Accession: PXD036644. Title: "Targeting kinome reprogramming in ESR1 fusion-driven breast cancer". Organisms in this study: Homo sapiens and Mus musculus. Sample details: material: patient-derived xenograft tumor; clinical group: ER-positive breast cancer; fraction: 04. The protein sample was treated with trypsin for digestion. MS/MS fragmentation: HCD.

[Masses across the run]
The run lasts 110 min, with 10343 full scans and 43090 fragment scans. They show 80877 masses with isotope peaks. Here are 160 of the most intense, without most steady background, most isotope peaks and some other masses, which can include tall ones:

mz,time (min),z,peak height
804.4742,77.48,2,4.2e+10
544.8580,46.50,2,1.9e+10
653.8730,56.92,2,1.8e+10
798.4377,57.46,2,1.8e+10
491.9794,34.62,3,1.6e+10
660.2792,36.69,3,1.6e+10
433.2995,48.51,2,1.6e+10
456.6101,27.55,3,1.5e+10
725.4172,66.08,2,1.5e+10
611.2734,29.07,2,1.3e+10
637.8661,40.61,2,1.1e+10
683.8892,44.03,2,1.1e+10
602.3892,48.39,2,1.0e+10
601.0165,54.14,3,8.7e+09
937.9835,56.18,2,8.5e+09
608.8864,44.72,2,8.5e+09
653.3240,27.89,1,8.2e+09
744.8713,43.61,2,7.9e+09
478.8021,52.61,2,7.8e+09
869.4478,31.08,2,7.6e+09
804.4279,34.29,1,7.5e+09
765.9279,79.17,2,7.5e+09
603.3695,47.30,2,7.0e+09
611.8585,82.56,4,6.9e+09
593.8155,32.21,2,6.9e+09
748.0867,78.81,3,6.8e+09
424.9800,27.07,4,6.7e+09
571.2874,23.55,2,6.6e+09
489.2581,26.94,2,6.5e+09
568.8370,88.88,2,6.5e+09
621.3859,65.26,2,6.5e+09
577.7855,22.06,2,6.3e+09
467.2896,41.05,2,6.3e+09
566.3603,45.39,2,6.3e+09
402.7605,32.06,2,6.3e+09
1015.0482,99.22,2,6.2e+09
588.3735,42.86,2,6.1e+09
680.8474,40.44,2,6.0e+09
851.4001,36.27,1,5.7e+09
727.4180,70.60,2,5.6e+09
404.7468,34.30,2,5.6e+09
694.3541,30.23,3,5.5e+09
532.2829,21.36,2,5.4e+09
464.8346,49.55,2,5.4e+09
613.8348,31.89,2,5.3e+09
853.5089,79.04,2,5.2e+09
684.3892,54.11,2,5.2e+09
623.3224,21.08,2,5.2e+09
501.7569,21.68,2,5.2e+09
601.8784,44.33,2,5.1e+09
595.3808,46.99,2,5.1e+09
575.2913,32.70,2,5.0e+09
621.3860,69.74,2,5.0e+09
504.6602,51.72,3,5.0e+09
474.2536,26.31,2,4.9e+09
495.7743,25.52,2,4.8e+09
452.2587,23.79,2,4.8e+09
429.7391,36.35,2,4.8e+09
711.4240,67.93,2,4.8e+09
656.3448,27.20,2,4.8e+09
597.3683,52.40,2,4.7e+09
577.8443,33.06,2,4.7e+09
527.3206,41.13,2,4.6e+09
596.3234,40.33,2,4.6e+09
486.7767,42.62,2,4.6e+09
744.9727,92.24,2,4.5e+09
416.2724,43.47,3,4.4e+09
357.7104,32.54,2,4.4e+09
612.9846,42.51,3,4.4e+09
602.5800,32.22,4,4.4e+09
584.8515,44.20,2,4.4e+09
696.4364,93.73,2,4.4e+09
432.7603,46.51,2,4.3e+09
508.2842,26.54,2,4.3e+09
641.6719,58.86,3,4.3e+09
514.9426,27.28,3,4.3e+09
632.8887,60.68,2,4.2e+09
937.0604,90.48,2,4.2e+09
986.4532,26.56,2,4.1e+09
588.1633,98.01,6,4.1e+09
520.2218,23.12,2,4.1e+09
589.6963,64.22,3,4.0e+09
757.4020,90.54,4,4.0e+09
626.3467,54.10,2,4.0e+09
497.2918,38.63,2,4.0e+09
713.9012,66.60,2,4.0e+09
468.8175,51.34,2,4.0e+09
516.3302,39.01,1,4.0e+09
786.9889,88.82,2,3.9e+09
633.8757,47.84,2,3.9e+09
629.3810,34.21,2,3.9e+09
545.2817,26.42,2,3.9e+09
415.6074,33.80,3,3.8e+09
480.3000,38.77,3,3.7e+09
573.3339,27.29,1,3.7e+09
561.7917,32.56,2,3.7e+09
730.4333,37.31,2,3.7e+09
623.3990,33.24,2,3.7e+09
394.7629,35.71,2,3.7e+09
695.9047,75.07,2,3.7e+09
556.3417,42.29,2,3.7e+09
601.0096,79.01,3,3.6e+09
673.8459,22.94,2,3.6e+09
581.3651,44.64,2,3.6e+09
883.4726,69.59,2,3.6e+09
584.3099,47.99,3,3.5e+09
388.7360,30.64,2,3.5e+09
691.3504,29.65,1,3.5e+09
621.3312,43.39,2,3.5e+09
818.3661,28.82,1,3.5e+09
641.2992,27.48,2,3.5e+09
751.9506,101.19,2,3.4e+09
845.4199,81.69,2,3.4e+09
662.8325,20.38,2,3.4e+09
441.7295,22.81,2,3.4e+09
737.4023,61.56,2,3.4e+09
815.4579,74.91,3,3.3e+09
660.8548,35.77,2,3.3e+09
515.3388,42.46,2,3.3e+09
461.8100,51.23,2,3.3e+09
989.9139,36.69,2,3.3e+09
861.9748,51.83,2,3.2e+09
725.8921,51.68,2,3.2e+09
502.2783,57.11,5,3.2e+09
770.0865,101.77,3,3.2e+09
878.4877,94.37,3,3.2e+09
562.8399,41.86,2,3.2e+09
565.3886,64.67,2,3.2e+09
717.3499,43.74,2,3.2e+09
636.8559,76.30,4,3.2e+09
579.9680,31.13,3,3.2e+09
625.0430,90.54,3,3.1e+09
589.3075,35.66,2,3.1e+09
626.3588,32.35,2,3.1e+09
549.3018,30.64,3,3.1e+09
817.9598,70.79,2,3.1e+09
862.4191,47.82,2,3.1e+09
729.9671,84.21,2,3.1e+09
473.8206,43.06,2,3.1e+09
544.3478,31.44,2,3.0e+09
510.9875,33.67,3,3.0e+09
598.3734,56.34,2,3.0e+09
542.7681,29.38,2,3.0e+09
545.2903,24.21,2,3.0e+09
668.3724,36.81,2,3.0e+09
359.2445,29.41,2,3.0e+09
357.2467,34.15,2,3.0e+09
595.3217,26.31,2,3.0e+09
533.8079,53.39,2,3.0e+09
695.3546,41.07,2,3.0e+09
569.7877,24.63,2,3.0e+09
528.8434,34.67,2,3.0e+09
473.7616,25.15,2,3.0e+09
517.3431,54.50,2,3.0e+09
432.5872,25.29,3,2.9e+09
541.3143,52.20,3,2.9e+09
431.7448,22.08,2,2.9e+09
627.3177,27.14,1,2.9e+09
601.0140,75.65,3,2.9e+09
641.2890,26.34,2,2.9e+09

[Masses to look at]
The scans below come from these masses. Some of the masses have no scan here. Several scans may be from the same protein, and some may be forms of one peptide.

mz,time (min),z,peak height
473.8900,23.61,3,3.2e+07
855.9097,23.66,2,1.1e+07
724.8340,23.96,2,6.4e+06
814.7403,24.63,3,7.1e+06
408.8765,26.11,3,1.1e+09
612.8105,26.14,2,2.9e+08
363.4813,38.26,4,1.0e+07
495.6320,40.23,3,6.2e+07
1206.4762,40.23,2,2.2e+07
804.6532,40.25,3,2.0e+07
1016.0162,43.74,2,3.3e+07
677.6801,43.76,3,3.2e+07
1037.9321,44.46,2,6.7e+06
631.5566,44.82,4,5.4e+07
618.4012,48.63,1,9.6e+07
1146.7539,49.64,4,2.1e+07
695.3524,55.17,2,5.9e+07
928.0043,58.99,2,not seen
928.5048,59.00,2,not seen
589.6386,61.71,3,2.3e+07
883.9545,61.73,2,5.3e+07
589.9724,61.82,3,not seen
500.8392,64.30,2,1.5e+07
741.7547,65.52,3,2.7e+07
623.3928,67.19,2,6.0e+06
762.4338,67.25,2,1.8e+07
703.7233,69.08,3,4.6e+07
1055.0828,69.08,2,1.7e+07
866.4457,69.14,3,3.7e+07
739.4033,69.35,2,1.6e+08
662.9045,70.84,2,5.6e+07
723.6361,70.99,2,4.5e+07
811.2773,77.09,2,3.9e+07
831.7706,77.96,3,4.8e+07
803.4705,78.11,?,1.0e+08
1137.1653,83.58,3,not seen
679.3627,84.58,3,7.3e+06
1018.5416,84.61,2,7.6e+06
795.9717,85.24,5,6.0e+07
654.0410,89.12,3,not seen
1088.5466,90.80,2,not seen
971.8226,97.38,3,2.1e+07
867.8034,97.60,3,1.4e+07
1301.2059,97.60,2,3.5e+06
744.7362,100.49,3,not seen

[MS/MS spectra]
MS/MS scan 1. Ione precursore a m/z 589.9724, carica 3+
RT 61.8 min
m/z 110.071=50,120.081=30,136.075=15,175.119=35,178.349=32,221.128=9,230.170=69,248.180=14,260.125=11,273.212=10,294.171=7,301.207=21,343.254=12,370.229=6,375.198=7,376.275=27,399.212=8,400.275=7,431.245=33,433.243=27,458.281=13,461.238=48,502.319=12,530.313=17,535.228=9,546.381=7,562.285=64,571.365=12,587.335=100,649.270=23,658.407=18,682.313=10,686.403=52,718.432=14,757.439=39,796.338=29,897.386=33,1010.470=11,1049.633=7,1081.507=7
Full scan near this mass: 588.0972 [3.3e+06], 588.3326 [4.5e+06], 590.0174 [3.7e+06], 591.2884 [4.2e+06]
Identified fragments:
175.12 y1
375.20 y3
535.23 y4
649.27 y5
796.34 y6
897.39 y7
1010.47 y8
1081.51 y9
431.25 b2
530.31 b3
587.34 b4
686.40 b5
757.44 b6
502.32 a3
658.41 a5
433.24 int(ALTF)
120.08 imm F
230.17 tag ion
Plausible peptides:
1) [+229.1629]-SNVGVALTFNC[+57.0215]AER at M+1 (confident, 99%)
From: Cartilage intermediate layer protein 1 (Cilp, Q66K08, Mus musculus)

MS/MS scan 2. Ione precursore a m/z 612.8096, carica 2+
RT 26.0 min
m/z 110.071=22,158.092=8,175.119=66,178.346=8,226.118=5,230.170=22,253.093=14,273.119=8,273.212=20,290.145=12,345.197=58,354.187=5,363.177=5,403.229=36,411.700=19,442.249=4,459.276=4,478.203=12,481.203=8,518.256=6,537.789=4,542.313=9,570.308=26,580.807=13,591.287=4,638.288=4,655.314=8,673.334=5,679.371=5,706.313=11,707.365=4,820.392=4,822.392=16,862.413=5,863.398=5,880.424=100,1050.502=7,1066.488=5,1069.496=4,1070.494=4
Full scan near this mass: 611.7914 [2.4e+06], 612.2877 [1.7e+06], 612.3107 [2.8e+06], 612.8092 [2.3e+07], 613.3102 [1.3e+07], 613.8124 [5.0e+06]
Identified fragments:
175.12 y1
290.15 y2
403.23 y3
518.26 y4
655.31 y5
880.42 y7
345.20 b1
442.25 b2
570.31 b3
707.37 b4
354.19 b4(2+)
822.39 b5
411.70 b5(2+)
1050.50 b7
158.09 y1-NH3
273.12 y2-NH3
638.29 y5-NH3
862.41 y7-H2O
863.40 y7-NH3
542.31 a3
679.37 a4
226.12 int(PQ)
253.09 int(HD)
363.18 int(PQH)
478.20 int(PQHD)
481.20 int(HDLD)
591.29 int(PQHDL)
706.31 int(PQHDLD)
110.07 imm H
230.17 tag ion
Plausible peptides:
1) [+229.1629]-DPQHDLDR (confident, 99%)
From: Cytochrome b-c1 complex subunit Rieske, mitochondrial (UQCRFS1, P47985, Homo sapiens) (or a close relative)

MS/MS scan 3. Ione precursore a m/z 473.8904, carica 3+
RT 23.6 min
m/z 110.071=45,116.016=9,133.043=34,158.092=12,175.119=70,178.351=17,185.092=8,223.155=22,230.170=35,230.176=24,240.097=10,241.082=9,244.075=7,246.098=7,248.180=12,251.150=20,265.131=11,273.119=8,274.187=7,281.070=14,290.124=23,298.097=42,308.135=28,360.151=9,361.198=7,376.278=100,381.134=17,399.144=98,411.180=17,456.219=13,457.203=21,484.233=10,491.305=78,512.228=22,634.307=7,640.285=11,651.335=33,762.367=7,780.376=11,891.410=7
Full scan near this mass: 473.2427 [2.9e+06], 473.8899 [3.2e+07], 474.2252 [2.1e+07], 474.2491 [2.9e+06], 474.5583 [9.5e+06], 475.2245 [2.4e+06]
Identified fragments:
376.28 y1
491.31 y2
651.34 y3
780.38 y4
399.14 b3
512.23 b4
640.29 b5
634.31 y3-NH3
762.37 y4-H2O
891.41 y5-NH3
244.08 b2-H2O
381.13 b3-H2O
484.23 a4
223.16 int(HI-CO)
251.15 int(HI)
298.10 int(C[+57.0215]H)
411.18 int(C[+57.0215]HI)
110.07 imm H
133.04 imm C(cam)
230.17 tag ion
Plausible peptides:
1) TC[+57.0215]HIQEC[+57.0215]DK[+229.1629] (confident, 99%)
From: Thrombospondin-1 (THBS1, P07996, Homo sapiens)

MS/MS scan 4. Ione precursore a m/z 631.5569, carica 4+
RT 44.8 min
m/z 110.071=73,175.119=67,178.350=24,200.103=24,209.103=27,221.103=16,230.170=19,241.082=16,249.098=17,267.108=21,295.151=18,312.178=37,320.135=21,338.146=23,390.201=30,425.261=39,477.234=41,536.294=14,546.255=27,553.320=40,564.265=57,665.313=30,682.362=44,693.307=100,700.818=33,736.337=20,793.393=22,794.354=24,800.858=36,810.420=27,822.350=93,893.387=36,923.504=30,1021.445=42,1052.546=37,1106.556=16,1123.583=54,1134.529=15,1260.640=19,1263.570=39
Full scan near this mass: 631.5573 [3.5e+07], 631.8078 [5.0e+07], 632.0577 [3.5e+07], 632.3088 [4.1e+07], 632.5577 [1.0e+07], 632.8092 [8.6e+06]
Identified fragments:
175.12 y1
312.18 y2
425.26 y3
553.32 y4
682.36 y5
810.42 y6
923.50 y7
1052.55 y8
1123.58 y9
1260.64 y10
390.20 b1
477.23 b2
564.27 b3
693.31 b4
822.35 b5
893.39 b6
1021.45 b7
1134.53 b8
1263.57 b9
700.82 b10(2+)
736.34 b11(2+)
800.86 b12(2+)
295.15 y2-NH3
536.29 y4-NH3
793.39 y6-NH3
1106.56 y9-NH3
546.26 b3-H2O
665.31 a4
794.35 a5
200.10 int(AQ)
209.10 int(HA)
249.10 int(EH-H2O)
267.11 int(EH)
320.14 int(EHA-H2O)
338.15 int(EHA)
110.07 imm H
230.17 tag ion
Plausible peptides:
1) [+229.1629]-C[+57.0215]SSEEAQLEHAELQEQLHR (confident, 99%)
From: FYVE and coiled-coil domain-containing protein 1 (FYCO1, Q9BQS8, Homo sapiens)

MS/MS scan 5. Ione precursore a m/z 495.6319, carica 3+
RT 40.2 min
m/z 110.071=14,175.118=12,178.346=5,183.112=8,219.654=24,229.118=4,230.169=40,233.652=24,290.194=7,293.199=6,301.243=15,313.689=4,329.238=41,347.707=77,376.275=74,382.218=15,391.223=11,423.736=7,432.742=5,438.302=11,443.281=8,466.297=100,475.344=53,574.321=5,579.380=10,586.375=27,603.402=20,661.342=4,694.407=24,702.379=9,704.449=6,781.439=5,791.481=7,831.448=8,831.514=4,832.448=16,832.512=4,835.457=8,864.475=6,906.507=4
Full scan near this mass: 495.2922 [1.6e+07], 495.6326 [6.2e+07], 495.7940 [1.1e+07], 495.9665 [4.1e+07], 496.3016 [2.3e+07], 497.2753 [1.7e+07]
Identified fragments:
376.28 y1
475.34 y2
603.40 y3
704.45 y4
791.48 y5
906.51 y6
329.24 b1
466.30 b2
233.65 b2(2+)
579.38 b3
290.19 b3(2+)
694.41 b4
347.71 b4(2+)
781.44 b5
391.22 b5(2+)
586.38 y3-NH3
382.22 b5-H2O(2+)
864.48 b6-H2O
432.74 b6-H2O(2+)
301.24 a1
438.30 a2
229.12 int(LD)
110.07 imm H
230.17 tag ion
Plausible peptides:
1) [+229.1629]-VHLDSTQVK[+229.1629] (confident, 99%)
From: Cartilage intermediate layer protein 1 (Cilp, Q66K08, Mus musculus)

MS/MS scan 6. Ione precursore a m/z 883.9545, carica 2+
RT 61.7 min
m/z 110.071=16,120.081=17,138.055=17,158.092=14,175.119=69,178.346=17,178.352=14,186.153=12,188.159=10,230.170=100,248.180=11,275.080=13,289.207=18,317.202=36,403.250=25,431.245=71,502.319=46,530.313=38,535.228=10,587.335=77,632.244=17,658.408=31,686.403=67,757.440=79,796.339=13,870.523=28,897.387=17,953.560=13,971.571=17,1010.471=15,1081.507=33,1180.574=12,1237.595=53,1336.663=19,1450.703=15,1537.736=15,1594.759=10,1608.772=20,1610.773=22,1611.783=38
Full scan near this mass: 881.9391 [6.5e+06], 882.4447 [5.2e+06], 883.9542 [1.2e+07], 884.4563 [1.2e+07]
Identified fragments:
175.12 y1
535.23 y4
796.34 y6
897.39 y7
1010.47 y8
1081.51 y9
1180.57 y10
1237.60 y11
1336.66 y12
1450.70 y13
317.20 b1
431.25 b2
530.31 b3
587.34 b4
686.40 b5
757.44 b6
870.52 b7
971.57 b8
158.09 y1-NH3
632.24 y5-NH3
953.56 b8-H2O
289.21 a1
403.25 a2
502.32 a3
658.41 a5
275.08 int(NC[+57.0215])
120.08 imm F
230.17 tag ion
Plausible peptides:
1) [+229.1629]-SNVGVALTFNC[+57.0215]AER (confident, 99%)
From: Cartilage intermediate layer protein 1 (Cilp, Q66K08, Mus musculus)

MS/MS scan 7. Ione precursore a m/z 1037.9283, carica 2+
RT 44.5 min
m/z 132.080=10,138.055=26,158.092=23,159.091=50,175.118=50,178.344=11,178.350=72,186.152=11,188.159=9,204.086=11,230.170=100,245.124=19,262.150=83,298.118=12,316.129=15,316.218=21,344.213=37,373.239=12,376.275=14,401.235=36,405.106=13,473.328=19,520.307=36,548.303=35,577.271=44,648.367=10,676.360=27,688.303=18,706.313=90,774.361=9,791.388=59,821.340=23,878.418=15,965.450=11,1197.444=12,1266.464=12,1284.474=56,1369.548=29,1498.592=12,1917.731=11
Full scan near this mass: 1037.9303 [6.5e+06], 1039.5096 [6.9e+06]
Identified fragments:
175.12 y1
262.15 y2
577.27 y4
706.31 y5
821.34 y6
1197.44 y9
1284.47 y10
344.21 b1
401.24 b2
548.30 b3
676.36 b4
791.39 b5
878.42 b6
965.45 b7
1369.55 b10
1498.59 b11
158.09 y1-NH3
245.12 y2-NH3
688.30 y5-H2O
1266.46 y10-H2O
774.36 b5-NH3
316.22 a1
373.24 a2
520.31 a3
648.37 a4
298.12 int(EW-H2O)
316.13 int(EW)
405.11 int(C[+57.0215]ED)
159.09 imm W
230.17 tag ion
Plausible peptides:
1) [+229.1629]-NGFQDSSC[+57.0215]EDEWESR (confident, 99%)
From: WAS/WASL-interacting protein family member 1 (Wipf1, Q8K1I7, Mus musculus)

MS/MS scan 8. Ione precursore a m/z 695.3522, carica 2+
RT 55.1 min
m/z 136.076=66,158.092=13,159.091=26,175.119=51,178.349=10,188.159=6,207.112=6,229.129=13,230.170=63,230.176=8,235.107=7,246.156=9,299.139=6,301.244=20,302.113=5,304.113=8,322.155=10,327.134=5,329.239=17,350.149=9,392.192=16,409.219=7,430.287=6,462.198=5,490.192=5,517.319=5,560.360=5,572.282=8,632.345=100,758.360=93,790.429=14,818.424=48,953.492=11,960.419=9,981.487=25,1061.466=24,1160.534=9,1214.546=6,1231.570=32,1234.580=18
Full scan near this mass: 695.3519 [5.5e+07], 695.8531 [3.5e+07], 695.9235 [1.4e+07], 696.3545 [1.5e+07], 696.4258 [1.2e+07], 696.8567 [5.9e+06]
Identified fragments:
175.12 y1
246.16 y2
409.22 y3
572.28 y4
758.36 y5
960.42 y7
1061.47 y8
329.24 b1
430.29 b2
517.32 b3
632.35 b4
818.42 b5
981.49 b6
158.09 y1-NH3
229.13 y2-NH3
392.19 y3-NH3
301.24 a1
790.43 a5
953.49 a6
207.11 int(YA-CO)
235.11 int(YA)
299.14 int(YY-CO)
302.11 int(DW)
304.11 int(TSD)
322.16 int(WY-CO)
327.13 int(YY)
350.15 int(WY)
490.19 int(TSDW)
136.08 imm Y
159.09 imm W
230.17 tag ion
Plausible peptides:
1) [+229.1629]-VTSDWYYAR (confident, 99%)
From: FYVE and coiled-coil domain-containing protein 1 (FYCO1, Q9BQS8, Homo sapiens)

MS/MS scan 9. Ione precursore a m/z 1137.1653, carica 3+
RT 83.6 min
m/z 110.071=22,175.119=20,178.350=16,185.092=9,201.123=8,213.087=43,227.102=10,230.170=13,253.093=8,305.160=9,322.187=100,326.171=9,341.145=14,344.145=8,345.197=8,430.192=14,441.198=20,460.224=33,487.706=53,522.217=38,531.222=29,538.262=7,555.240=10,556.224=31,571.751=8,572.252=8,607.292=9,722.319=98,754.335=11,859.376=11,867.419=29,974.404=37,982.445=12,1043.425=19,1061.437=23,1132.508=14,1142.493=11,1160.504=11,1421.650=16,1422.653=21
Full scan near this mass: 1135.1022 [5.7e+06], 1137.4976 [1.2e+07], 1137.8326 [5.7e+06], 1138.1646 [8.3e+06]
Identified fragments:
175.12 y1
322.19 y2
538.26 y4
754.34 y6
867.42 y7
982.45 y8
1421.65 y12
345.20 b1
460.22 b2
607.29 b3
722.32 b4
859.38 b5
430.19 b5(2+)
974.40 b6
487.71 b6(2+)
1061.44 b7
531.22 b7(2+)
1160.50 b8
305.16 y2-NH3
1043.43 b7-H2O
522.22 b7-H2O(2+)
1142.49 b8-H2O
571.75 b8-H2O(2+)
1132.51 a8
185.09 int(PD-CO)
201.12 int(IS)
213.09 int(PD)
227.10 int(PE)
253.09 int(DH)
326.17 int(PDI)
341.15 int(PEN)
344.15 int(DID)
441.20 int(PDID)
555.24 int(PENVD)
556.22 int(PDIDD)
110.07 imm H
230.17 tag ion
572.25 b8-H2O(2+)+i
1422.65 y12+i
Plausible peptides:
1) [+229.1629]-DDFDHDSVPDIDDIC[+57.0215]PENVDISETDFR (confident, 99%)
From: Thrombospondin-1 (THBS1, P07996, Homo sapiens)

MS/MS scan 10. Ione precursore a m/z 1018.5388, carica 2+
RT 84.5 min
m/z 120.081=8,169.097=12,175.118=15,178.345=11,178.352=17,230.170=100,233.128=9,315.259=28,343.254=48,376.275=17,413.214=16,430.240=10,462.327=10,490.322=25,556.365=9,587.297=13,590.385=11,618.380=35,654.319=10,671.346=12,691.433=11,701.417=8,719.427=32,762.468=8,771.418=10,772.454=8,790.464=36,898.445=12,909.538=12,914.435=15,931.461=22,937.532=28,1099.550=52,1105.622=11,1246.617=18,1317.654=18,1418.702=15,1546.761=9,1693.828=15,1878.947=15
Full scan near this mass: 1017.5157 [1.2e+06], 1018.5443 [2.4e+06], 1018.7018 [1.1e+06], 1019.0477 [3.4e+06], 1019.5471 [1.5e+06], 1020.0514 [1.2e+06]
Identified fragments:
175.12 y1
430.24 y4
671.35 y7
931.46 y9
1099.55 y11
1246.62 y12
1317.65 y13
1418.70 y14
1546.76 y15
1693.83 y16
343.25 b1
490.32 b2
618.38 b3
719.43 b4
790.46 b5
937.53 b6
1105.62 b8
413.21 y4-NH3
654.32 y7-NH3
914.44 y9-NH3
701.42 b4-H2O
772.45 b5-H2O
315.26 a1
462.33 a2
590.39 a3
691.43 a4
762.47 a5
909.54 a6
169.10 int(PA)
120.08 imm F
230.17 tag ion
Plausible peptides:
1) [+229.1629]-LFQTAFPAPYGPSPASR (confident, 99%)
From: TAF6-like RNA polymerase II p300/CBP-associated factor-associated factor 65 kDa subunit 6L (TAF6L, Q9Y6J9, Homo sapiens)

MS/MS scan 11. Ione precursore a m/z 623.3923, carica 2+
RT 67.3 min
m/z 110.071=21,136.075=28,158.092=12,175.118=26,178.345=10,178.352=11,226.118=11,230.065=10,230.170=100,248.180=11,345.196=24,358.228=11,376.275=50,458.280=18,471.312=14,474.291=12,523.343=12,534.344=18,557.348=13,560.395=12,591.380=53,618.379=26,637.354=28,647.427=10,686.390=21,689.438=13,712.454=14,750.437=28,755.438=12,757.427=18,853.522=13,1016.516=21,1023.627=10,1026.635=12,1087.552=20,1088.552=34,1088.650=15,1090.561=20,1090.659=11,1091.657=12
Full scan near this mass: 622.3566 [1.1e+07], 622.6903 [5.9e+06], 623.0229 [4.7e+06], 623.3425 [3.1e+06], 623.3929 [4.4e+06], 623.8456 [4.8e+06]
Identified fragments:
376.28 y1
560.40 y3
689.44 y4
345.20 b1
557.35 b3
686.39 b4
757.43 b5
230.17 tag ion
Plausible peptides:
1) [+229.1629]-DVLEAIK[+229.1629] (probable, 95%)
From: Dual specificity protein phosphatase 15 (DUSP15, Q9H1R2, Homo sapiens)

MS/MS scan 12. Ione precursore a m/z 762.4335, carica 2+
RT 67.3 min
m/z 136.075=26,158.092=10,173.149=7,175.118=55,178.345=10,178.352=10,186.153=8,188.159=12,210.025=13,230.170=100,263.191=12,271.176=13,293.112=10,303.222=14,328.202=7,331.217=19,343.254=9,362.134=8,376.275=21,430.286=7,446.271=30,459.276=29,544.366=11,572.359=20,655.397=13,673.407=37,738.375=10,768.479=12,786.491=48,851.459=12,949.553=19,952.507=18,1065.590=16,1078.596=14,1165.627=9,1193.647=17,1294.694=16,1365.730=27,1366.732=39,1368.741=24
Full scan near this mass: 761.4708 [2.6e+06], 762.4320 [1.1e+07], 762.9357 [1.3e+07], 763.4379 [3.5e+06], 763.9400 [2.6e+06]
Identified fragments:
175.12 y1
446.27 y4
738.38 y6
851.46 y7
952.51 y8
1065.59 y9
1193.65 y10
331.22 b1
459.28 b2
572.36 b3
673.41 b4
786.49 b5
949.55 b6
1078.60 b7
1165.63 b8
158.09 y1-NH3
271.18 y2-NH3
655.40 b4-H2O
768.48 b5-H2O
303.22 a1
544.37 a3
293.11 int(YE)
136.08 imm Y
230.17 tag ion
Plausible peptides:
1) [+229.1629]-TQLTLYESALR (confident, 99%)
From: FH1/FH2 domain-containing protein 1 (Fhod1, Q6P9Q4, Mus musculus)

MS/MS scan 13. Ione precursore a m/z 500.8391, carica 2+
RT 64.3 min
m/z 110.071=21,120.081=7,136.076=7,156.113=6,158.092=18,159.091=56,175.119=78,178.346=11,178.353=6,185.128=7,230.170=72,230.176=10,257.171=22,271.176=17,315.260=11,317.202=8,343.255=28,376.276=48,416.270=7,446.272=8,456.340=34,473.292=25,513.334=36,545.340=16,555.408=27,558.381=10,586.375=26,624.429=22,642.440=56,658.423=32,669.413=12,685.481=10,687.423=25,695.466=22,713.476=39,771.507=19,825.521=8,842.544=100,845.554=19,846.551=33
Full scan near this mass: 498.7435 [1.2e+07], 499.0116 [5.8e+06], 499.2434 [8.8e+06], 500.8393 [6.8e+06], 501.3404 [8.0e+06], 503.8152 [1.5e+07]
Identified fragments:
175.12 y1
446.27 y4
545.34 y5
658.42 y6
343.26 b1
456.34 b2
555.41 b3
642.44 b4
713.48 b5
158.09 y1-NH3
271.18 y2-NH3
624.43 b4-H2O
695.47 b5-H2O
315.26 a1
685.48 a5
230.17 tag ion
Plausible peptides:
1) [+229.1629]-LIVSALR (possible, 55%)
2) [+229.1629]-IIVSAIR (unlikely, 30%)
3) [+229.1629]-LLVSALR (unlikely, 5%)
The I/L forms fit the peaks equally well.
From: Complement C5 (C5, P06684, Mus musculus) (or a close relative)

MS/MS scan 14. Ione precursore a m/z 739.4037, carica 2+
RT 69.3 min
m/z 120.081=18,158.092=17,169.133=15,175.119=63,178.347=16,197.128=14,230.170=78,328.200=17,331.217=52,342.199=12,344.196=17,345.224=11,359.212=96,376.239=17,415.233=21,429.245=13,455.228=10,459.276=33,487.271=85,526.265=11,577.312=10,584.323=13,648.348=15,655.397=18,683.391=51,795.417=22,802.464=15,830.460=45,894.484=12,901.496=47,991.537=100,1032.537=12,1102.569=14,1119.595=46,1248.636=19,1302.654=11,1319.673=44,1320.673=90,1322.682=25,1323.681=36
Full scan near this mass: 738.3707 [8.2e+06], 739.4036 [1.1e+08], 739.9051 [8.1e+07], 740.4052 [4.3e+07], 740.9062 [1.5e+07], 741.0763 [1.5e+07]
Identified fragments:
175.12 y1
345.22 y3
577.31 y5
648.35 y6
795.42 y7
894.48 y8
991.54 y9
1119.60 y10
359.21 b1
487.27 b2
584.32 b3
683.39 b4
830.46 b5
901.50 b6
1032.54 b7
158.09 y1-NH3
328.20 y3-NH3
429.25 y4-NH3
1102.57 y10-NH3
331.22 a1
459.28 a2
655.40 a4
802.46 a5
169.13 int(PV-CO)
197.13 int(PV)
344.20 int(PVF)
415.23 int(PVFA)
120.08 imm F
230.17 tag ion
Plausible peptides:
1) [+229.1629]-EQPVFAMTGLR (confident, 99%)
From: Acylglycerol kinase, mitochondrial (AGK, Q53H12, Homo sapiens)

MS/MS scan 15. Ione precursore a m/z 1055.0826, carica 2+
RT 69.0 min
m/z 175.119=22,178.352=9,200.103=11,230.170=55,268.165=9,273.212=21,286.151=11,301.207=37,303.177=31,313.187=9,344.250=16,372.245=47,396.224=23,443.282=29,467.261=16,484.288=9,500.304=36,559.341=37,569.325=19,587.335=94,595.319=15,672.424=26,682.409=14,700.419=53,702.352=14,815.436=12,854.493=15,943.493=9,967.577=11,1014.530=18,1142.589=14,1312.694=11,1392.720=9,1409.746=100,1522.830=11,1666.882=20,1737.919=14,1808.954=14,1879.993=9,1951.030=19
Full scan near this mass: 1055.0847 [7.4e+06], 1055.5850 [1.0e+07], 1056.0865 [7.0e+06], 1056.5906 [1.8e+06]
Identified fragments:
175.12 y1
303.18 y2
702.35 y6
815.44 y7
943.49 y8
1014.53 y9
1142.59 y10
1312.69 y12
1409.75 y13
1522.83 y14
1666.88 y16
1737.92 y17
1808.95 y18
301.21 b1
372.25 b2
443.28 b3
500.30 b4
587.34 b5
700.42 b6
854.49 b8
967.58 b9
286.15 y2-NH3
1392.72 y13-NH3
569.33 b5-H2O
682.41 b6-H2O
273.21 a1
344.25 a2
559.34 a5
672.42 a6
200.10 int(QA)
268.17 int(LPG)
313.19 int(LQA)
396.22 int(PGLQ)
467.26 int(PGLQA)
595.32 int(PGLQAQ)
230.17 tag ion
Plausible peptides:
1) [+229.1629]-AAAGSLPGLQAQLAQAEQR (confident, 99%)
From: FYVE and coiled-coil domain-containing protein 1 (FYCO1, Q9BQS8, Homo sapiens)

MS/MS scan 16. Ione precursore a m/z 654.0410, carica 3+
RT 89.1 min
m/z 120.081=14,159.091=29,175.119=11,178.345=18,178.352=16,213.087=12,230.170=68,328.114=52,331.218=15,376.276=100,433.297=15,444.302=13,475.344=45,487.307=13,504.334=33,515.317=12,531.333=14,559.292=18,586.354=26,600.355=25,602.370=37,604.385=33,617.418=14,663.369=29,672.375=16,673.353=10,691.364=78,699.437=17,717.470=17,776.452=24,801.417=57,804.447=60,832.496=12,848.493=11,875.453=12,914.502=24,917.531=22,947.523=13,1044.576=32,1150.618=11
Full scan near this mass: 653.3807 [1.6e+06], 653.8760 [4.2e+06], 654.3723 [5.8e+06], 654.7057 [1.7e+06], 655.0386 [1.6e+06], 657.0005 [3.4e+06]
Identified fragments: nothing assigned
Plausible peptides: no confident match

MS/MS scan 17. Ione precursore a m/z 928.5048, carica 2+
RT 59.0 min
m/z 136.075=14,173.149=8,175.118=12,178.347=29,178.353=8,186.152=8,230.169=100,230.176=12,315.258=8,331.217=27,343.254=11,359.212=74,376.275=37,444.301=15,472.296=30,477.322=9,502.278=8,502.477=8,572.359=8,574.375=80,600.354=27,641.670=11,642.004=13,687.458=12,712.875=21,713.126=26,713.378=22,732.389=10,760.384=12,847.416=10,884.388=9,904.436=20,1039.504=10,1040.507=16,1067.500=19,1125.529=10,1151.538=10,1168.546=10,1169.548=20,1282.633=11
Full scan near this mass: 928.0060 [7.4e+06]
Identified fragments:
376.28 y1
477.32 y2
574.38 y3
687.46 y4
359.21 b1
472.30 b2
600.35 b3
760.38 b4
847.42 b5
904.44 b6
1067.50 b7
1168.55 b8
331.22 a1
444.30 a2
572.36 a3
732.39 a4
1039.50 a7
136.08 imm Y
230.17 tag ion
1040.51 a7+i
1169.55 b8+i
Plausible peptides:
1) [+229.1629]-EIQC[+57.0215]SGYTLPTK[+229.1629] at M+1 (confident, 99%)
From: Cartilage intermediate layer protein 1 (Cilp, Q66K08, Mus musculus)

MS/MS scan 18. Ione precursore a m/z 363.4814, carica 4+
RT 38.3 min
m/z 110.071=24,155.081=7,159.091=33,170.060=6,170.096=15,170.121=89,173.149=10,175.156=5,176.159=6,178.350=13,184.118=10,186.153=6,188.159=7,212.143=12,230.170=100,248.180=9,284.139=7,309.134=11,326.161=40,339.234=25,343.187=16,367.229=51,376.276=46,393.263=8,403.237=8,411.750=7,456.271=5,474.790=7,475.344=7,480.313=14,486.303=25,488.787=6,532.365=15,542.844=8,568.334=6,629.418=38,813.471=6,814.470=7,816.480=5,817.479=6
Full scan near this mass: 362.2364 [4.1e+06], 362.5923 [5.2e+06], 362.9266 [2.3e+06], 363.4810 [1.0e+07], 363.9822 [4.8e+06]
Identified fragments:
376.28 y1
475.34 y2
532.37 y3
629.42 y4
393.26 y5(2+)
486.30 y6(2+)
542.84 y7(2+)
367.23 b1
184.12 b1(2+)
480.31 b2
411.75 b4(2+)
488.79 b6(2+)
403.24 b4-NH3(2+)
339.23 a1
155.08 int(PG)
343.19 int(WR)
456.27 int(LWR)
110.07 imm H
159.09 imm W
230.17 tag ion
Plausible peptides:
1) [+229.1629]-HLWRPGVK[+229.1629] (confident, 99%)
From: SEC14-like protein 5 (SEC14L5, O43304, Homo sapiens) (or a close relative)

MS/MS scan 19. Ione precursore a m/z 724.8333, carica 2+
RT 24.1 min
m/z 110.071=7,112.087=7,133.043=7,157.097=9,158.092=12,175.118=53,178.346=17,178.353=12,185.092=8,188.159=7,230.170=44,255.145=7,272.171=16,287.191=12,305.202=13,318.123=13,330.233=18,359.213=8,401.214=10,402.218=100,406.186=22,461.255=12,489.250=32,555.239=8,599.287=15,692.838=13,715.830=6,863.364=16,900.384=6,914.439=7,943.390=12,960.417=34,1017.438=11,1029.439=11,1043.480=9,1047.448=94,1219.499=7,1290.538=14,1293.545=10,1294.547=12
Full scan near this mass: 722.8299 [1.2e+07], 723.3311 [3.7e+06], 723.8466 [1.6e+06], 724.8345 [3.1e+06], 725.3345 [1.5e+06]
Identified fragments:
175.12 y1
406.19 y3
863.36 y8
960.42 y9
1047.45 y10
287.19 b1
402.22 b2
489.25 b3
914.44 b8
1043.48 b9
158.09 y1-NH3
318.12 y2-NH3
943.39 y9-NH3
1029.44 y10-H2O
461.26 a3
715.83 p-H2O(2+)
157.10 int(SP-CO)
185.09 int(SP)
555.24 int(PPSSGE)
112.09 imm R-NH3
133.04 imm C(cam)
230.17 tag ion
Plausible peptides:
1) [+229.1629]-GN[+0.9840]SPPSSGEAC[+57.0215]R (confident, 99%)
From: N-alpha-acetyltransferase 10 (NAA10, P41227, Homo sapiens)

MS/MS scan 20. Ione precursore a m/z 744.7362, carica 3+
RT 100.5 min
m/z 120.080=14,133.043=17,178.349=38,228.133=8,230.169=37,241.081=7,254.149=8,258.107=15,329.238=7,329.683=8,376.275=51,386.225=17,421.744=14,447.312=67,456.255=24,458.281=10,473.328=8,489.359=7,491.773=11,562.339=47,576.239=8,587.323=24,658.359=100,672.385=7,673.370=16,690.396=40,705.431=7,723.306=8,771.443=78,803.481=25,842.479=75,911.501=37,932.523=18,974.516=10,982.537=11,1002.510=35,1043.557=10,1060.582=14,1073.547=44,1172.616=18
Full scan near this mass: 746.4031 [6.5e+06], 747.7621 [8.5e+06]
Identified fragments:
376.28 y1
447.31 y2
562.34 y3
690.40 y4
803.48 y5
932.52 y6
1060.58 y7
329.24 b1
458.28 b2
587.32 b3
658.36 b4
771.44 b5
842.48 b6
1002.51 b7
1073.55 b8
1172.62 b9
672.39 y4-H2O
673.37 y4-NH3
1043.56 y7-NH3
974.52 a7
228.13 int(VQ)
258.11 int(QE)
133.04 imm C(cam)
230.17 tag ion
Plausible peptides:
1) [+229.1629]-VEEALAC[+57.0215]AVQELQDAK[+229.1629] (confident, 99%)
From: FYVE and coiled-coil domain-containing protein 1 (FYCO1, Q9BQS8, Homo sapiens)

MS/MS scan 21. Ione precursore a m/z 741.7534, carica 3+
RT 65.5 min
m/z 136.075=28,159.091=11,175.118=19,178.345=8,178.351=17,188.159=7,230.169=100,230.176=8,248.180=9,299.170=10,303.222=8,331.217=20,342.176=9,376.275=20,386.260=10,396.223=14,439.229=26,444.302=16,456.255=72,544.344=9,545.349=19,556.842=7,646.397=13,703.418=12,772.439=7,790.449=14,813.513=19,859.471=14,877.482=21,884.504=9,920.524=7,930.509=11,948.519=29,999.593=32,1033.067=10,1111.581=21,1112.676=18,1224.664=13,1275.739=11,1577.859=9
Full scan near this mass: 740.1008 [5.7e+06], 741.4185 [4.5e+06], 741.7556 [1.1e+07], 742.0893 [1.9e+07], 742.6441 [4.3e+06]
Identified fragments:
175.12 y1
456.26 y4
813.51 y5
999.59 y6
1112.68 y7
556.84 y7(2+)
1275.74 y8
1577.86 y12
331.22 b1
444.30 b2
545.35 b3
646.40 b4
703.42 b5
790.45 b6
877.48 b7
948.52 b8
1111.58 b9
1224.66 b10
884.50 b12(2+)
342.18 y3-NH3
439.23 y4-NH3
772.44 b6-H2O
859.47 b7-H2O
930.51 b8-H2O
303.22 a1
920.52 a8
544.34 int(WK[+229.1629])
136.08 imm Y
159.09 imm W
230.17 tag ion
Plausible peptides:
1) [+229.1629]-TLTTGSSAYLWK[+229.1629]PPSR (confident, 99%)
From: FYVE and coiled-coil domain-containing protein 1 (FYCO1, Q9BQS8, Homo sapiens)

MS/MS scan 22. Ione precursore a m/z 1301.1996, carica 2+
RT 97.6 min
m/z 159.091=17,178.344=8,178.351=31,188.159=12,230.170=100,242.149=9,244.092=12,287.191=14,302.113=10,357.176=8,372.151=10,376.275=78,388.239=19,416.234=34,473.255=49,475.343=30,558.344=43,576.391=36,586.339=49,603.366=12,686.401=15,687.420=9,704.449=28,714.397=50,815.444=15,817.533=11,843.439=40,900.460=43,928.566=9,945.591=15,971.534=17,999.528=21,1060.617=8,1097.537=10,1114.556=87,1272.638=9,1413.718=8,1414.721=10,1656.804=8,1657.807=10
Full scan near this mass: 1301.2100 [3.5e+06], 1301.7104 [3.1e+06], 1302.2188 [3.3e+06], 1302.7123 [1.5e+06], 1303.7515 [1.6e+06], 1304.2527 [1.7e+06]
Identified fragments:
376.28 y1
475.34 y2
576.39 y3
704.45 y4
817.53 y5
945.59 y6
1060.62 y7
287.19 b1
416.23 b2
473.26 b3
586.34 b4
714.40 b5
843.44 b6
900.46 b7
999.53 b8
1114.56 b9
1413.72 b11
1656.80 b13
687.42 y4-NH3
928.57 y6-NH3
1097.54 b9-NH3
388.24 a2
558.34 a4
686.40 a5
815.44 a6
971.53 a8
242.15 int(LQ)
244.09 int(QD)
302.11 int(DW)
357.18 int(LQD)
372.15 int(QDQ)
159.09 imm W
230.17 tag ion
1414.72 b11+i
1657.81 b13+i
Plausible peptides:
1) [+229.1629]-GEGLQEGVDWLQDQIQTVK[+229.1629] (confident, 99%)
From: ADP-ribosylation factor-like protein 6 (ARL6, Q9H0F7, Homo sapiens)

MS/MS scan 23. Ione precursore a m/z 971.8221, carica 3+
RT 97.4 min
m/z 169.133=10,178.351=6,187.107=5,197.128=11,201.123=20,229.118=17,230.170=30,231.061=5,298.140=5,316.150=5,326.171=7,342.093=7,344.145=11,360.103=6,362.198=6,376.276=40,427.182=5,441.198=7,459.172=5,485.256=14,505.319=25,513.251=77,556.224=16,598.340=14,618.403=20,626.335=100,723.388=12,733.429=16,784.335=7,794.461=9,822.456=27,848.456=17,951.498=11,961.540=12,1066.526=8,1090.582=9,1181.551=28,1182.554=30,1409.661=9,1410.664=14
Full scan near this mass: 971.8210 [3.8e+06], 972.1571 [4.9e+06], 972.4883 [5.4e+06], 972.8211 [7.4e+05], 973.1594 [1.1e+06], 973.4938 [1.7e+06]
Identified fragments:
376.28 y1
505.32 y2
618.40 y3
733.43 y4
848.46 y5
961.54 y6
1090.58 y7
513.25 b3
626.34 b4
723.39 b5
822.46 b6
951.50 b7
1066.53 b8
1181.55 b9
1409.66 b11
485.26 a3
598.34 a4
794.46 a6
169.13 int(PV-CO)
197.13 int(PV)
201.12 int(LS)
229.12 int(VE)
231.06 int(DD)
298.14 int(DLS-H2O)
316.15 int(DLS)
326.17 int(PVE)
342.09 int(EDD-H2O)
344.15 int(VED)
360.10 int(EDD)
441.20 int(PVED)
459.17 int(VEDD)
556.22 int(PVEDD)
230.17 tag ion
1182.55 b9+i
1410.66 b11+i
Plausible peptides:
1) [+229.1629]-D[-18.0106]GELPVEDDIDLSDVELDDLEK[+229.1629] (likely, 80%)
2) [+229.1629]-DGE[-18.0106]LPVEDDIDLSDVELDDLEK[+229.1629] (unlikely, 5%)
These differ only in where the modification sits.
From: Protein disulfide-isomerase A6 (Pdia6, Q922R8, Mus musculus)

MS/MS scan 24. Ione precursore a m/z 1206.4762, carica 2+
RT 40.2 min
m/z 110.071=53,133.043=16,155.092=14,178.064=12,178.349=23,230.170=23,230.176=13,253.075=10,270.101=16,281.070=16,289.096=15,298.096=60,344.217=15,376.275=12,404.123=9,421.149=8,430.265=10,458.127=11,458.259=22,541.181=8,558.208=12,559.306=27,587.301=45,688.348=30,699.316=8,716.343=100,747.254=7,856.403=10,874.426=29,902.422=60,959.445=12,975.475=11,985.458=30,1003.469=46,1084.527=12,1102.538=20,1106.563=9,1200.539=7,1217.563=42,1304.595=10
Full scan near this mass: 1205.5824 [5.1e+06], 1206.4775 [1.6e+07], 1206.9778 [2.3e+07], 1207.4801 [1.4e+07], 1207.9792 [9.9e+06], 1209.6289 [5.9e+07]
Identified fragments:
421.15 y3
558.21 y4
344.22 b1
458.26 b2
587.30 b3
716.34 b4
902.42 b5
1003.47 b6
1102.54 b7
1217.56 b8
1304.60 b9
404.12 y3-NH3
541.18 y4-NH3
747.25 y12-NH3(2+)
699.32 b4-NH3
985.46 b6-H2O
1084.53 b7-H2O
1200.54 b8-NH3
430.27 a2
559.31 a3
688.35 a4
874.43 a5
975.48 a6
270.10 int(C[+57.0215]H-CO)
289.10 int(C[+57.0215]Q)
298.10 int(C[+57.0215]H)
458.13 int(C[+57.0215]HC[+57.0215])
110.07 imm H
133.04 imm C(cam)
230.17 tag ion
Plausible peptides:
1) [+229.1629]-NNEEWTVDSC[+57.0215]TEC[+57.0215]HC[+57.0215]QN (confident, 99%)
From: Thrombospondin-1 (THBS1, P07996, Homo sapiens)

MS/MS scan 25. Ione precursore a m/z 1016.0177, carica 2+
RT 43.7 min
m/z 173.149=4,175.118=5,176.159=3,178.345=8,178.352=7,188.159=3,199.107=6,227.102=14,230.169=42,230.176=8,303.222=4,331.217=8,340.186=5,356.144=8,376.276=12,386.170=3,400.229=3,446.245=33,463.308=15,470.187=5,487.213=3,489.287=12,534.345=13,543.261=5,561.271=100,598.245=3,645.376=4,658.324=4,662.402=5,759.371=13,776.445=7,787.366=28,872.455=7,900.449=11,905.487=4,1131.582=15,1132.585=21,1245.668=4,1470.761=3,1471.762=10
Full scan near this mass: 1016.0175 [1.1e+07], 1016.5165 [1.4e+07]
Identified fragments:
376.28 y1
463.31 y2
534.35 y3
662.40 y4
776.45 y5
905.49 y6
1131.58 y8
1470.76 y11
331.22 b1
446.25 b2
561.27 b3
658.32 b4
787.37 b5
900.45 b6
645.38 y4-NH3
543.26 b3-H2O
303.22 a1
759.37 a5
872.46 a6
199.11 int(PE-CO)
227.10 int(PE)
340.19 int(PEL)
356.14 int(PEE)
470.19 int(PEEN)
598.25 int(PEENQ)
230.17 tag ion
1132.59 y8+i
Plausible peptides:
1) [+229.1629]-TDDPELPEENQASK[+229.1629] (confident, 99%)
From: Complement C5 (C5, P06684, Mus musculus)

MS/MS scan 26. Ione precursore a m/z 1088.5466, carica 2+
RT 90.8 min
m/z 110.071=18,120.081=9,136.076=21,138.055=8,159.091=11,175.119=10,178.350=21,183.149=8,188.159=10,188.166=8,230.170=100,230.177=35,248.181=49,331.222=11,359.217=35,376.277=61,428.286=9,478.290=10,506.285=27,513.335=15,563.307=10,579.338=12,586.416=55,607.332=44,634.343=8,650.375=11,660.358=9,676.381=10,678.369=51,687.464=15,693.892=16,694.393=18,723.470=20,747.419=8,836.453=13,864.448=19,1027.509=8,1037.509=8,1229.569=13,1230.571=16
Identified fragments:
376.28 y1
586.42 y3
687.46 y4
359.22 b1
506.29 b2
607.33 b3
678.37 b4
864.45 b5
1027.51 b6
1229.57 b8
660.36 b4-H2O
331.22 a1
478.29 a2
579.34 a3
650.38 a4
836.45 a5
120.08 imm F
136.08 imm Y
159.09 imm W
230.17 tag ion
1230.57 b8+i
Plausible peptides:
1) [+229.1629]-EFTAWYSDMETPLK[+229.1629] (probable, 90%)
From: Tripartite motif-containing protein 16-like protein (TRIM16L, Q309B1, Homo sapiens) (or a close relative)

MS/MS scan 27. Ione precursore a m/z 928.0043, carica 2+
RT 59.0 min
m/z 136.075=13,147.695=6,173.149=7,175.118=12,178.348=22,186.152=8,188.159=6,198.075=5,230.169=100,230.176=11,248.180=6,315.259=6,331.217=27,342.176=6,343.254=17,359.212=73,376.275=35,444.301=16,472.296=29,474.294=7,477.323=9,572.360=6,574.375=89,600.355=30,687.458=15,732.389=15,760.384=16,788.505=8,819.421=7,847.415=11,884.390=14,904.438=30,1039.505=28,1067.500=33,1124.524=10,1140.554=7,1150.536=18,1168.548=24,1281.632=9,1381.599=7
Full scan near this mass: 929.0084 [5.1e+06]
Identified fragments:
376.28 y1
477.32 y2
574.38 y3
687.46 y4
788.51 y5
359.21 b1
472.30 b2
600.36 b3
760.38 b4
847.42 b5
904.44 b6
1067.50 b7
1168.55 b8
1281.63 b9
1150.54 b8-H2O
331.22 a1
444.30 a2
572.36 a3
732.39 a4
819.42 a5
1039.51 a7
1140.55 a8
136.08 imm Y
230.17 tag ion
Plausible peptides:
1) [+229.1629]-EIQC[+57.0215]SGYTLPTK[+229.1629] (confident, 99%)
From: Cartilage intermediate layer protein 1 (Cilp, Q66K08, Mus musculus)

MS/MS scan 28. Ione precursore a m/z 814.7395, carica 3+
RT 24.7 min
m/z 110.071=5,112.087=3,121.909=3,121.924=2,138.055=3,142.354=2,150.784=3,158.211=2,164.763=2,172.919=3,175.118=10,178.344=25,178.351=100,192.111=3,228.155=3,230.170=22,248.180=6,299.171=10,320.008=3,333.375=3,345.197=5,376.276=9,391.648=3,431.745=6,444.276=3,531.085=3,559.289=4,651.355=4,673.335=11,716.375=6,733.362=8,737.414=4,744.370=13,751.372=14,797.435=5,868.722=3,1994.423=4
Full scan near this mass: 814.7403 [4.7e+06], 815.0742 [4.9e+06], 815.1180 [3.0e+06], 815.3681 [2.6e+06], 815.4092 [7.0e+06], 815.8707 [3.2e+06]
Identified fragments: nothing assigned
Plausible peptides: unassigned

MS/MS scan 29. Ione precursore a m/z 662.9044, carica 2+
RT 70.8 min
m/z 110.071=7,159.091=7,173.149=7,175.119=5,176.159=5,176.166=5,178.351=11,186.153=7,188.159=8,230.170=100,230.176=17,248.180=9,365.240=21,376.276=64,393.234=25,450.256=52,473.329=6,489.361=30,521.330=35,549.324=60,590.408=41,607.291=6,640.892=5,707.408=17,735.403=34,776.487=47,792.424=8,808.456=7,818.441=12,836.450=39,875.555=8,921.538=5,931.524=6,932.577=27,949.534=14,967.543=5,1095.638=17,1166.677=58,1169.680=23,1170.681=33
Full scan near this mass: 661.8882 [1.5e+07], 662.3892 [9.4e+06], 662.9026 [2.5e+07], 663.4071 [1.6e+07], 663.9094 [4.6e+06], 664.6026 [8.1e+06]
Identified fragments:
376.28 y1
489.36 y2
590.41 y3
776.49 y4
875.56 y5
932.58 y6
393.23 b1
450.26 b2
549.32 b3
735.40 b4
836.45 b5
949.53 b6
818.44 b5-H2O
931.52 b6-H2O
365.24 a1
521.33 a3
707.41 a4
808.46 a5
921.54 a6
159.09 imm W
230.17 tag ion
Plausible peptides:
1) [+229.1629]-YGVWTIK[+229.1629] (confident, 99%)
From: Complement C5 (C5, P06684, Mus musculus)

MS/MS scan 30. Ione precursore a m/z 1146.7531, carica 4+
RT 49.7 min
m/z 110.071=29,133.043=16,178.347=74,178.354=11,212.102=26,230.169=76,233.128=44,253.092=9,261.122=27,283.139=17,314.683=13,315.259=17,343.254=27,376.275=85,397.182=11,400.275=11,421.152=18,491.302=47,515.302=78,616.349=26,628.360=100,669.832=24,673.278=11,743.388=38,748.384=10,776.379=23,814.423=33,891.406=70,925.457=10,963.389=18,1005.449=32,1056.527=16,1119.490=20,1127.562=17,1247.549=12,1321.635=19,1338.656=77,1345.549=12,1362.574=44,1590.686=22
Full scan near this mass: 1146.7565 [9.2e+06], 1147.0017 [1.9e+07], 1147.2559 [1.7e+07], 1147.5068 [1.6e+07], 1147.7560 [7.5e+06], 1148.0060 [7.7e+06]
Identified fragments:
376.28 y1
491.30 y2
628.36 y3
314.68 y3(2+)
743.39 y4
814.42 y5
1056.53 y7
1127.56 y8
1338.66 y10
669.83 y10(2+)
343.25 b1
400.28 b2
515.30 b3
616.35 b4
776.38 b5
891.41 b6
1005.45 b7
1119.49 b8
1247.55 b9
1362.57 b10
1590.69 b12
925.46 y6-NH3
1321.64 y10-NH3
1345.55 b10-NH3
315.26 a1
748.38 a5
212.10 int(PN)
233.13 int(PY-CO)
253.09 int(DH)
261.12 int(PY)
283.14 int(PNA)
397.18 int(PNAN)
421.15 int(C[+57.0215]PY)
110.07 imm H
133.04 imm C(cam)
230.17 tag ion
Plausible peptides:
1) [+229.1629]-IGDTC[+57.0215]DNNQDIDEDGHQNNLDNC[+57.0215]PYVPNANQADHDK[+229.1629] (confident, 99%)
From: Thrombospondin-1 (THBS1, P07996, Homo sapiens)

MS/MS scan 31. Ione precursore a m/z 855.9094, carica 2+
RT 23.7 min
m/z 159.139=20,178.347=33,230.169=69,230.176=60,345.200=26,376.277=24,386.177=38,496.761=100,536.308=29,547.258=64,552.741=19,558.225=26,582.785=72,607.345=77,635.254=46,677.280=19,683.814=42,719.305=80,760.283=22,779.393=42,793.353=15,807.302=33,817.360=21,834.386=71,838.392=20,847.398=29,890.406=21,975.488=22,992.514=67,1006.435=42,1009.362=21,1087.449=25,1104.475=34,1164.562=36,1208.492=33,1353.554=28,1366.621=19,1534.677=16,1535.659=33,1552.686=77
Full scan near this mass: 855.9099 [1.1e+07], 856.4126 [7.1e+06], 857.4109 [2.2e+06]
Identified fragments:
376.28 y1
536.31 y2
607.35 y3
779.39 y5
992.51 y7
496.76 y7(2+)
1164.56 y9
582.79 y9(2+)
1366.62 y11
683.81 y11(2+)
345.20 b1
547.26 b3
719.31 b5
1104.48 b9
552.74 b9(2+)
975.49 y7-NH3
1087.45 b9-NH3
847.40 p-NH3(2+)
386.18 int(GDGR)
230.17 tag ion
Plausible peptides:
1) [+229.1629]-DSDGDGRGDAC[+57.0215]K[+229.1629] (confident, 99%)
From: Thrombospondin-1 (THBS1, P07996, Homo sapiens)

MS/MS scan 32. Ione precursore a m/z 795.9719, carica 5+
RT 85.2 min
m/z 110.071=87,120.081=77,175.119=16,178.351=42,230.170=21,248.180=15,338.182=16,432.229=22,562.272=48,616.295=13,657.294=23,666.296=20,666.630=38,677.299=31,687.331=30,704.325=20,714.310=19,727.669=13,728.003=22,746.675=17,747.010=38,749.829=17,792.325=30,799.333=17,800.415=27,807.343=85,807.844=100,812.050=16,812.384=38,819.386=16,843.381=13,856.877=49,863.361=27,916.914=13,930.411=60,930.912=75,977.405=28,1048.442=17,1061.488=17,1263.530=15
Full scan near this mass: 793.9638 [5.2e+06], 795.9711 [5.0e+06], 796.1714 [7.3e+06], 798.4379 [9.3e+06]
Identified fragments:
175.12 y1
338.18 y2
562.27 y4
677.30 y5
792.33 y6
863.36 y7
977.41 y8
1048.44 y9
1263.53 y11
432.23 b2
819.39 b6
1061.49 b10
657.29 b12(2+)
714.31 b13(2+)
749.83 b14(2+)
807.34 b15(2+)
856.88 b16(2+)
930.41 b17(2+)
666.30 b18(3+)
727.67 b20(3+)
746.68 b21(3+)
110.07 imm H
120.08 imm F
230.17 tag ion
666.63 b18(3+)+i
728.00 b20(3+)+i
747.01 b21(3+)+i
807.84 b15(2+)+i
930.91 b17(2+)+i
Plausible peptides:
1) [+229.1629]-SDLGC[+57.0215]GAGGGHDNADVFHLAGLTFLTNANADDSHYR at M+1 (confident, 98%)
From: Complement C5 (C5, P06684, Mus musculus)

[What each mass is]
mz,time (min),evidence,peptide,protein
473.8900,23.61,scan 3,TC[+57.0215]HIQEC[+57.0215]DK[+229.1629],THBS1
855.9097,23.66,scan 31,[+229.1629]-DSDGDGRGDAC[+57.0215]K[+229.1629],THBS1
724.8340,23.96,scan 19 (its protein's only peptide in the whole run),[+229.1629]-GN[+0.9840]SPPSSGEAC[+57.0215]R,NAA10 (rests on one peptide)
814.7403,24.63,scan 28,unlabelled,-
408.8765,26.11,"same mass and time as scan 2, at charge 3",[+229.1629]-DPQHDLDR,UQCRFS1 (or a close relative)
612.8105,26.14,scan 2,[+229.1629]-DPQHDLDR,UQCRFS1 (or a close relative)
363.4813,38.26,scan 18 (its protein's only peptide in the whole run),[+229.1629]-HLWRPGVK[+229.1629],SEC14L5 (or a close relative) (rests on one peptide)
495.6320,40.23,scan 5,[+229.1629]-VHLDSTQVK[+229.1629],Cilp
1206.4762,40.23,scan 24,[+229.1629]-NNEEWTVDSC[+57.0215]TEC[+57.0215]HC[+57.0215]QN,THBS1
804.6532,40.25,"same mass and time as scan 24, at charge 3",[+229.1629]-NNEEWTVDSC[+57.0215]TEC[+57.0215]HC[+57.0215]QN,THBS1
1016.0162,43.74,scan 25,[+229.1629]-TDDPELPEENQASK[+229.1629],C5
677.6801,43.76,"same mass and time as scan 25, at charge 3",[+229.1629]-TDDPELPEENQASK[+229.1629],C5
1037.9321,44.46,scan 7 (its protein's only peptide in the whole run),[+229.1629]-NGFQDSSC[+57.0215]EDEWESR,Wipf1 (rests on one peptide)
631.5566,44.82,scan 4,[+229.1629]-C[+57.0215]SSEEAQLEHAELQEQLHR,FYCO1
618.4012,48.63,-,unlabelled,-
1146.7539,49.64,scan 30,[+229.1629]-IGDTC[+57.0215]DNNQDIDEDGHQNNLDNC[+57.0215]PYVPNANQADHDK[+229.1629],THBS1
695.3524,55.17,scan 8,[+229.1629]-VTSDWYYAR,FYCO1
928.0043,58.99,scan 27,[+229.1629]-EIQC[+57.0215]SGYTLPTK[+229.1629],Cilp
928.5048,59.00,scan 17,[+229.1629]-EIQC[+57.0215]SGYTLPTK[+229.1629] at M+1,Cilp
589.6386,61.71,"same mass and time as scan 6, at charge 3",[+229.1629]-SNVGVALTFNC[+57.0215]AER,Cilp
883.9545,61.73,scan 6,[+229.1629]-SNVGVALTFNC[+57.0215]AER,Cilp
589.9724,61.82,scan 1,[+229.1629]-SNVGVALTFNC[+57.0215]AER at M+1,Cilp
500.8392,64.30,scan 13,[+229.1629]-LIVSALR (I or L uncertain),C5 (or a close relative)
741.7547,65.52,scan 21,[+229.1629]-TLTTGSSAYLWK[+229.1629]PPSR,FYCO1
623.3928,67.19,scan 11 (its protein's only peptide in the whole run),[+229.1629]-DVLEAIK[+229.1629],DUSP15 (rests on one peptide)
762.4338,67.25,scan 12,[+229.1629]-TQLTLYESALR,Fhod1
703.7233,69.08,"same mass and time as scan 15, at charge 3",[+229.1629]-AAAGSLPGLQAQLAQAEQR,FYCO1
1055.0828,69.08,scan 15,[+229.1629]-AAAGSLPGLQAQLAQAEQR,FYCO1
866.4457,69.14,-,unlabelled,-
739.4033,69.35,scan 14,[+229.1629]-EQPVFAMTGLR,AGK
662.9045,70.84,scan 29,[+229.1629]-YGVWTIK[+229.1629],C5
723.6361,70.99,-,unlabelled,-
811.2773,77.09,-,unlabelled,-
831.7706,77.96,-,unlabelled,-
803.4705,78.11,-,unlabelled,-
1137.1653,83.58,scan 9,[+229.1629]-DDFDHDSVPDIDDIC[+57.0215]PENVDISETDFR,THBS1
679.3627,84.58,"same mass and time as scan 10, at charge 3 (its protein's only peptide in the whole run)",[+229.1629]-LFQTAFPAPYGPSPASR,TAF6L (rests on one peptide)
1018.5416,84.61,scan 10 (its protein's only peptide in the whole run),[+229.1629]-LFQTAFPAPYGPSPASR,TAF6L (rests on one peptide)
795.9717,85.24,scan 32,[+229.1629]-SDLGC[+57.0215]GAGGGHDNADVFHLAGLTFLTNANADDSHYR at M+1,C5
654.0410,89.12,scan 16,unlabelled,-
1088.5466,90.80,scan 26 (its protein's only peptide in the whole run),[+229.1629]-EFTAWYSDMETPLK[+229.1629],TRIM16L (or a close relative) (rests on one peptide)
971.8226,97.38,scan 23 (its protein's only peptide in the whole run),[+229.1629]-D[-18.0106]GELPVEDDIDLSDVELDDLEK[+229.1629] (site uncertain),Pdia6 (rests on one peptide)
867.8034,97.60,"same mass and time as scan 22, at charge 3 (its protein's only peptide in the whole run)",[+229.1629]-GEGLQEGVDWLQDQIQTVK[+229.1629],ARL6 (rests on one peptide)
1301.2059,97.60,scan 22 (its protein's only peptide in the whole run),[+229.1629]-GEGLQEGVDWLQDQIQTVK[+229.1629],ARL6 (rests on one peptide)
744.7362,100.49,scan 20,[+229.1629]-VEEALAC[+57.0215]AVQELQDAK[+229.1629],FYCO1

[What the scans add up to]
- Scans 1, 5, 6, 17 and 27: 3 peptides of Cartilage intermediate layer protein 1 (Cilp, Q66K08, Mus musculus). These scans cover residues 464-475, 680-688 and 1109-1122 of its 1184 residues.
- Scans 3, 9, 24, 30 and 31: 5 peptides of Thrombospondin-1 (THBS1, P07996, Homo sapiens). These scans cover residues 327-343, 422-430, 852-887 and 920-958 of its 1170 residues.
- Scans 4, 8, 15, 20 and 21: 5 peptides of FYVE and coiled-coil domain-containing protein 1 (FYCO1, Q9BQS8, Homo sapiens). These scans cover residues 130-138, 182-197, 882-900, 922-937 and 970-988 of its 1478 residues.
- Scans 13, 25, 29 and 32: 4 peptides of Complement C5 (C5, P06684, Mus musculus). These scans cover residues 196-202, 437-450, 631-666 and 1211-1217 of its 1680 residues. 1 of the peptides could also come from a close relative.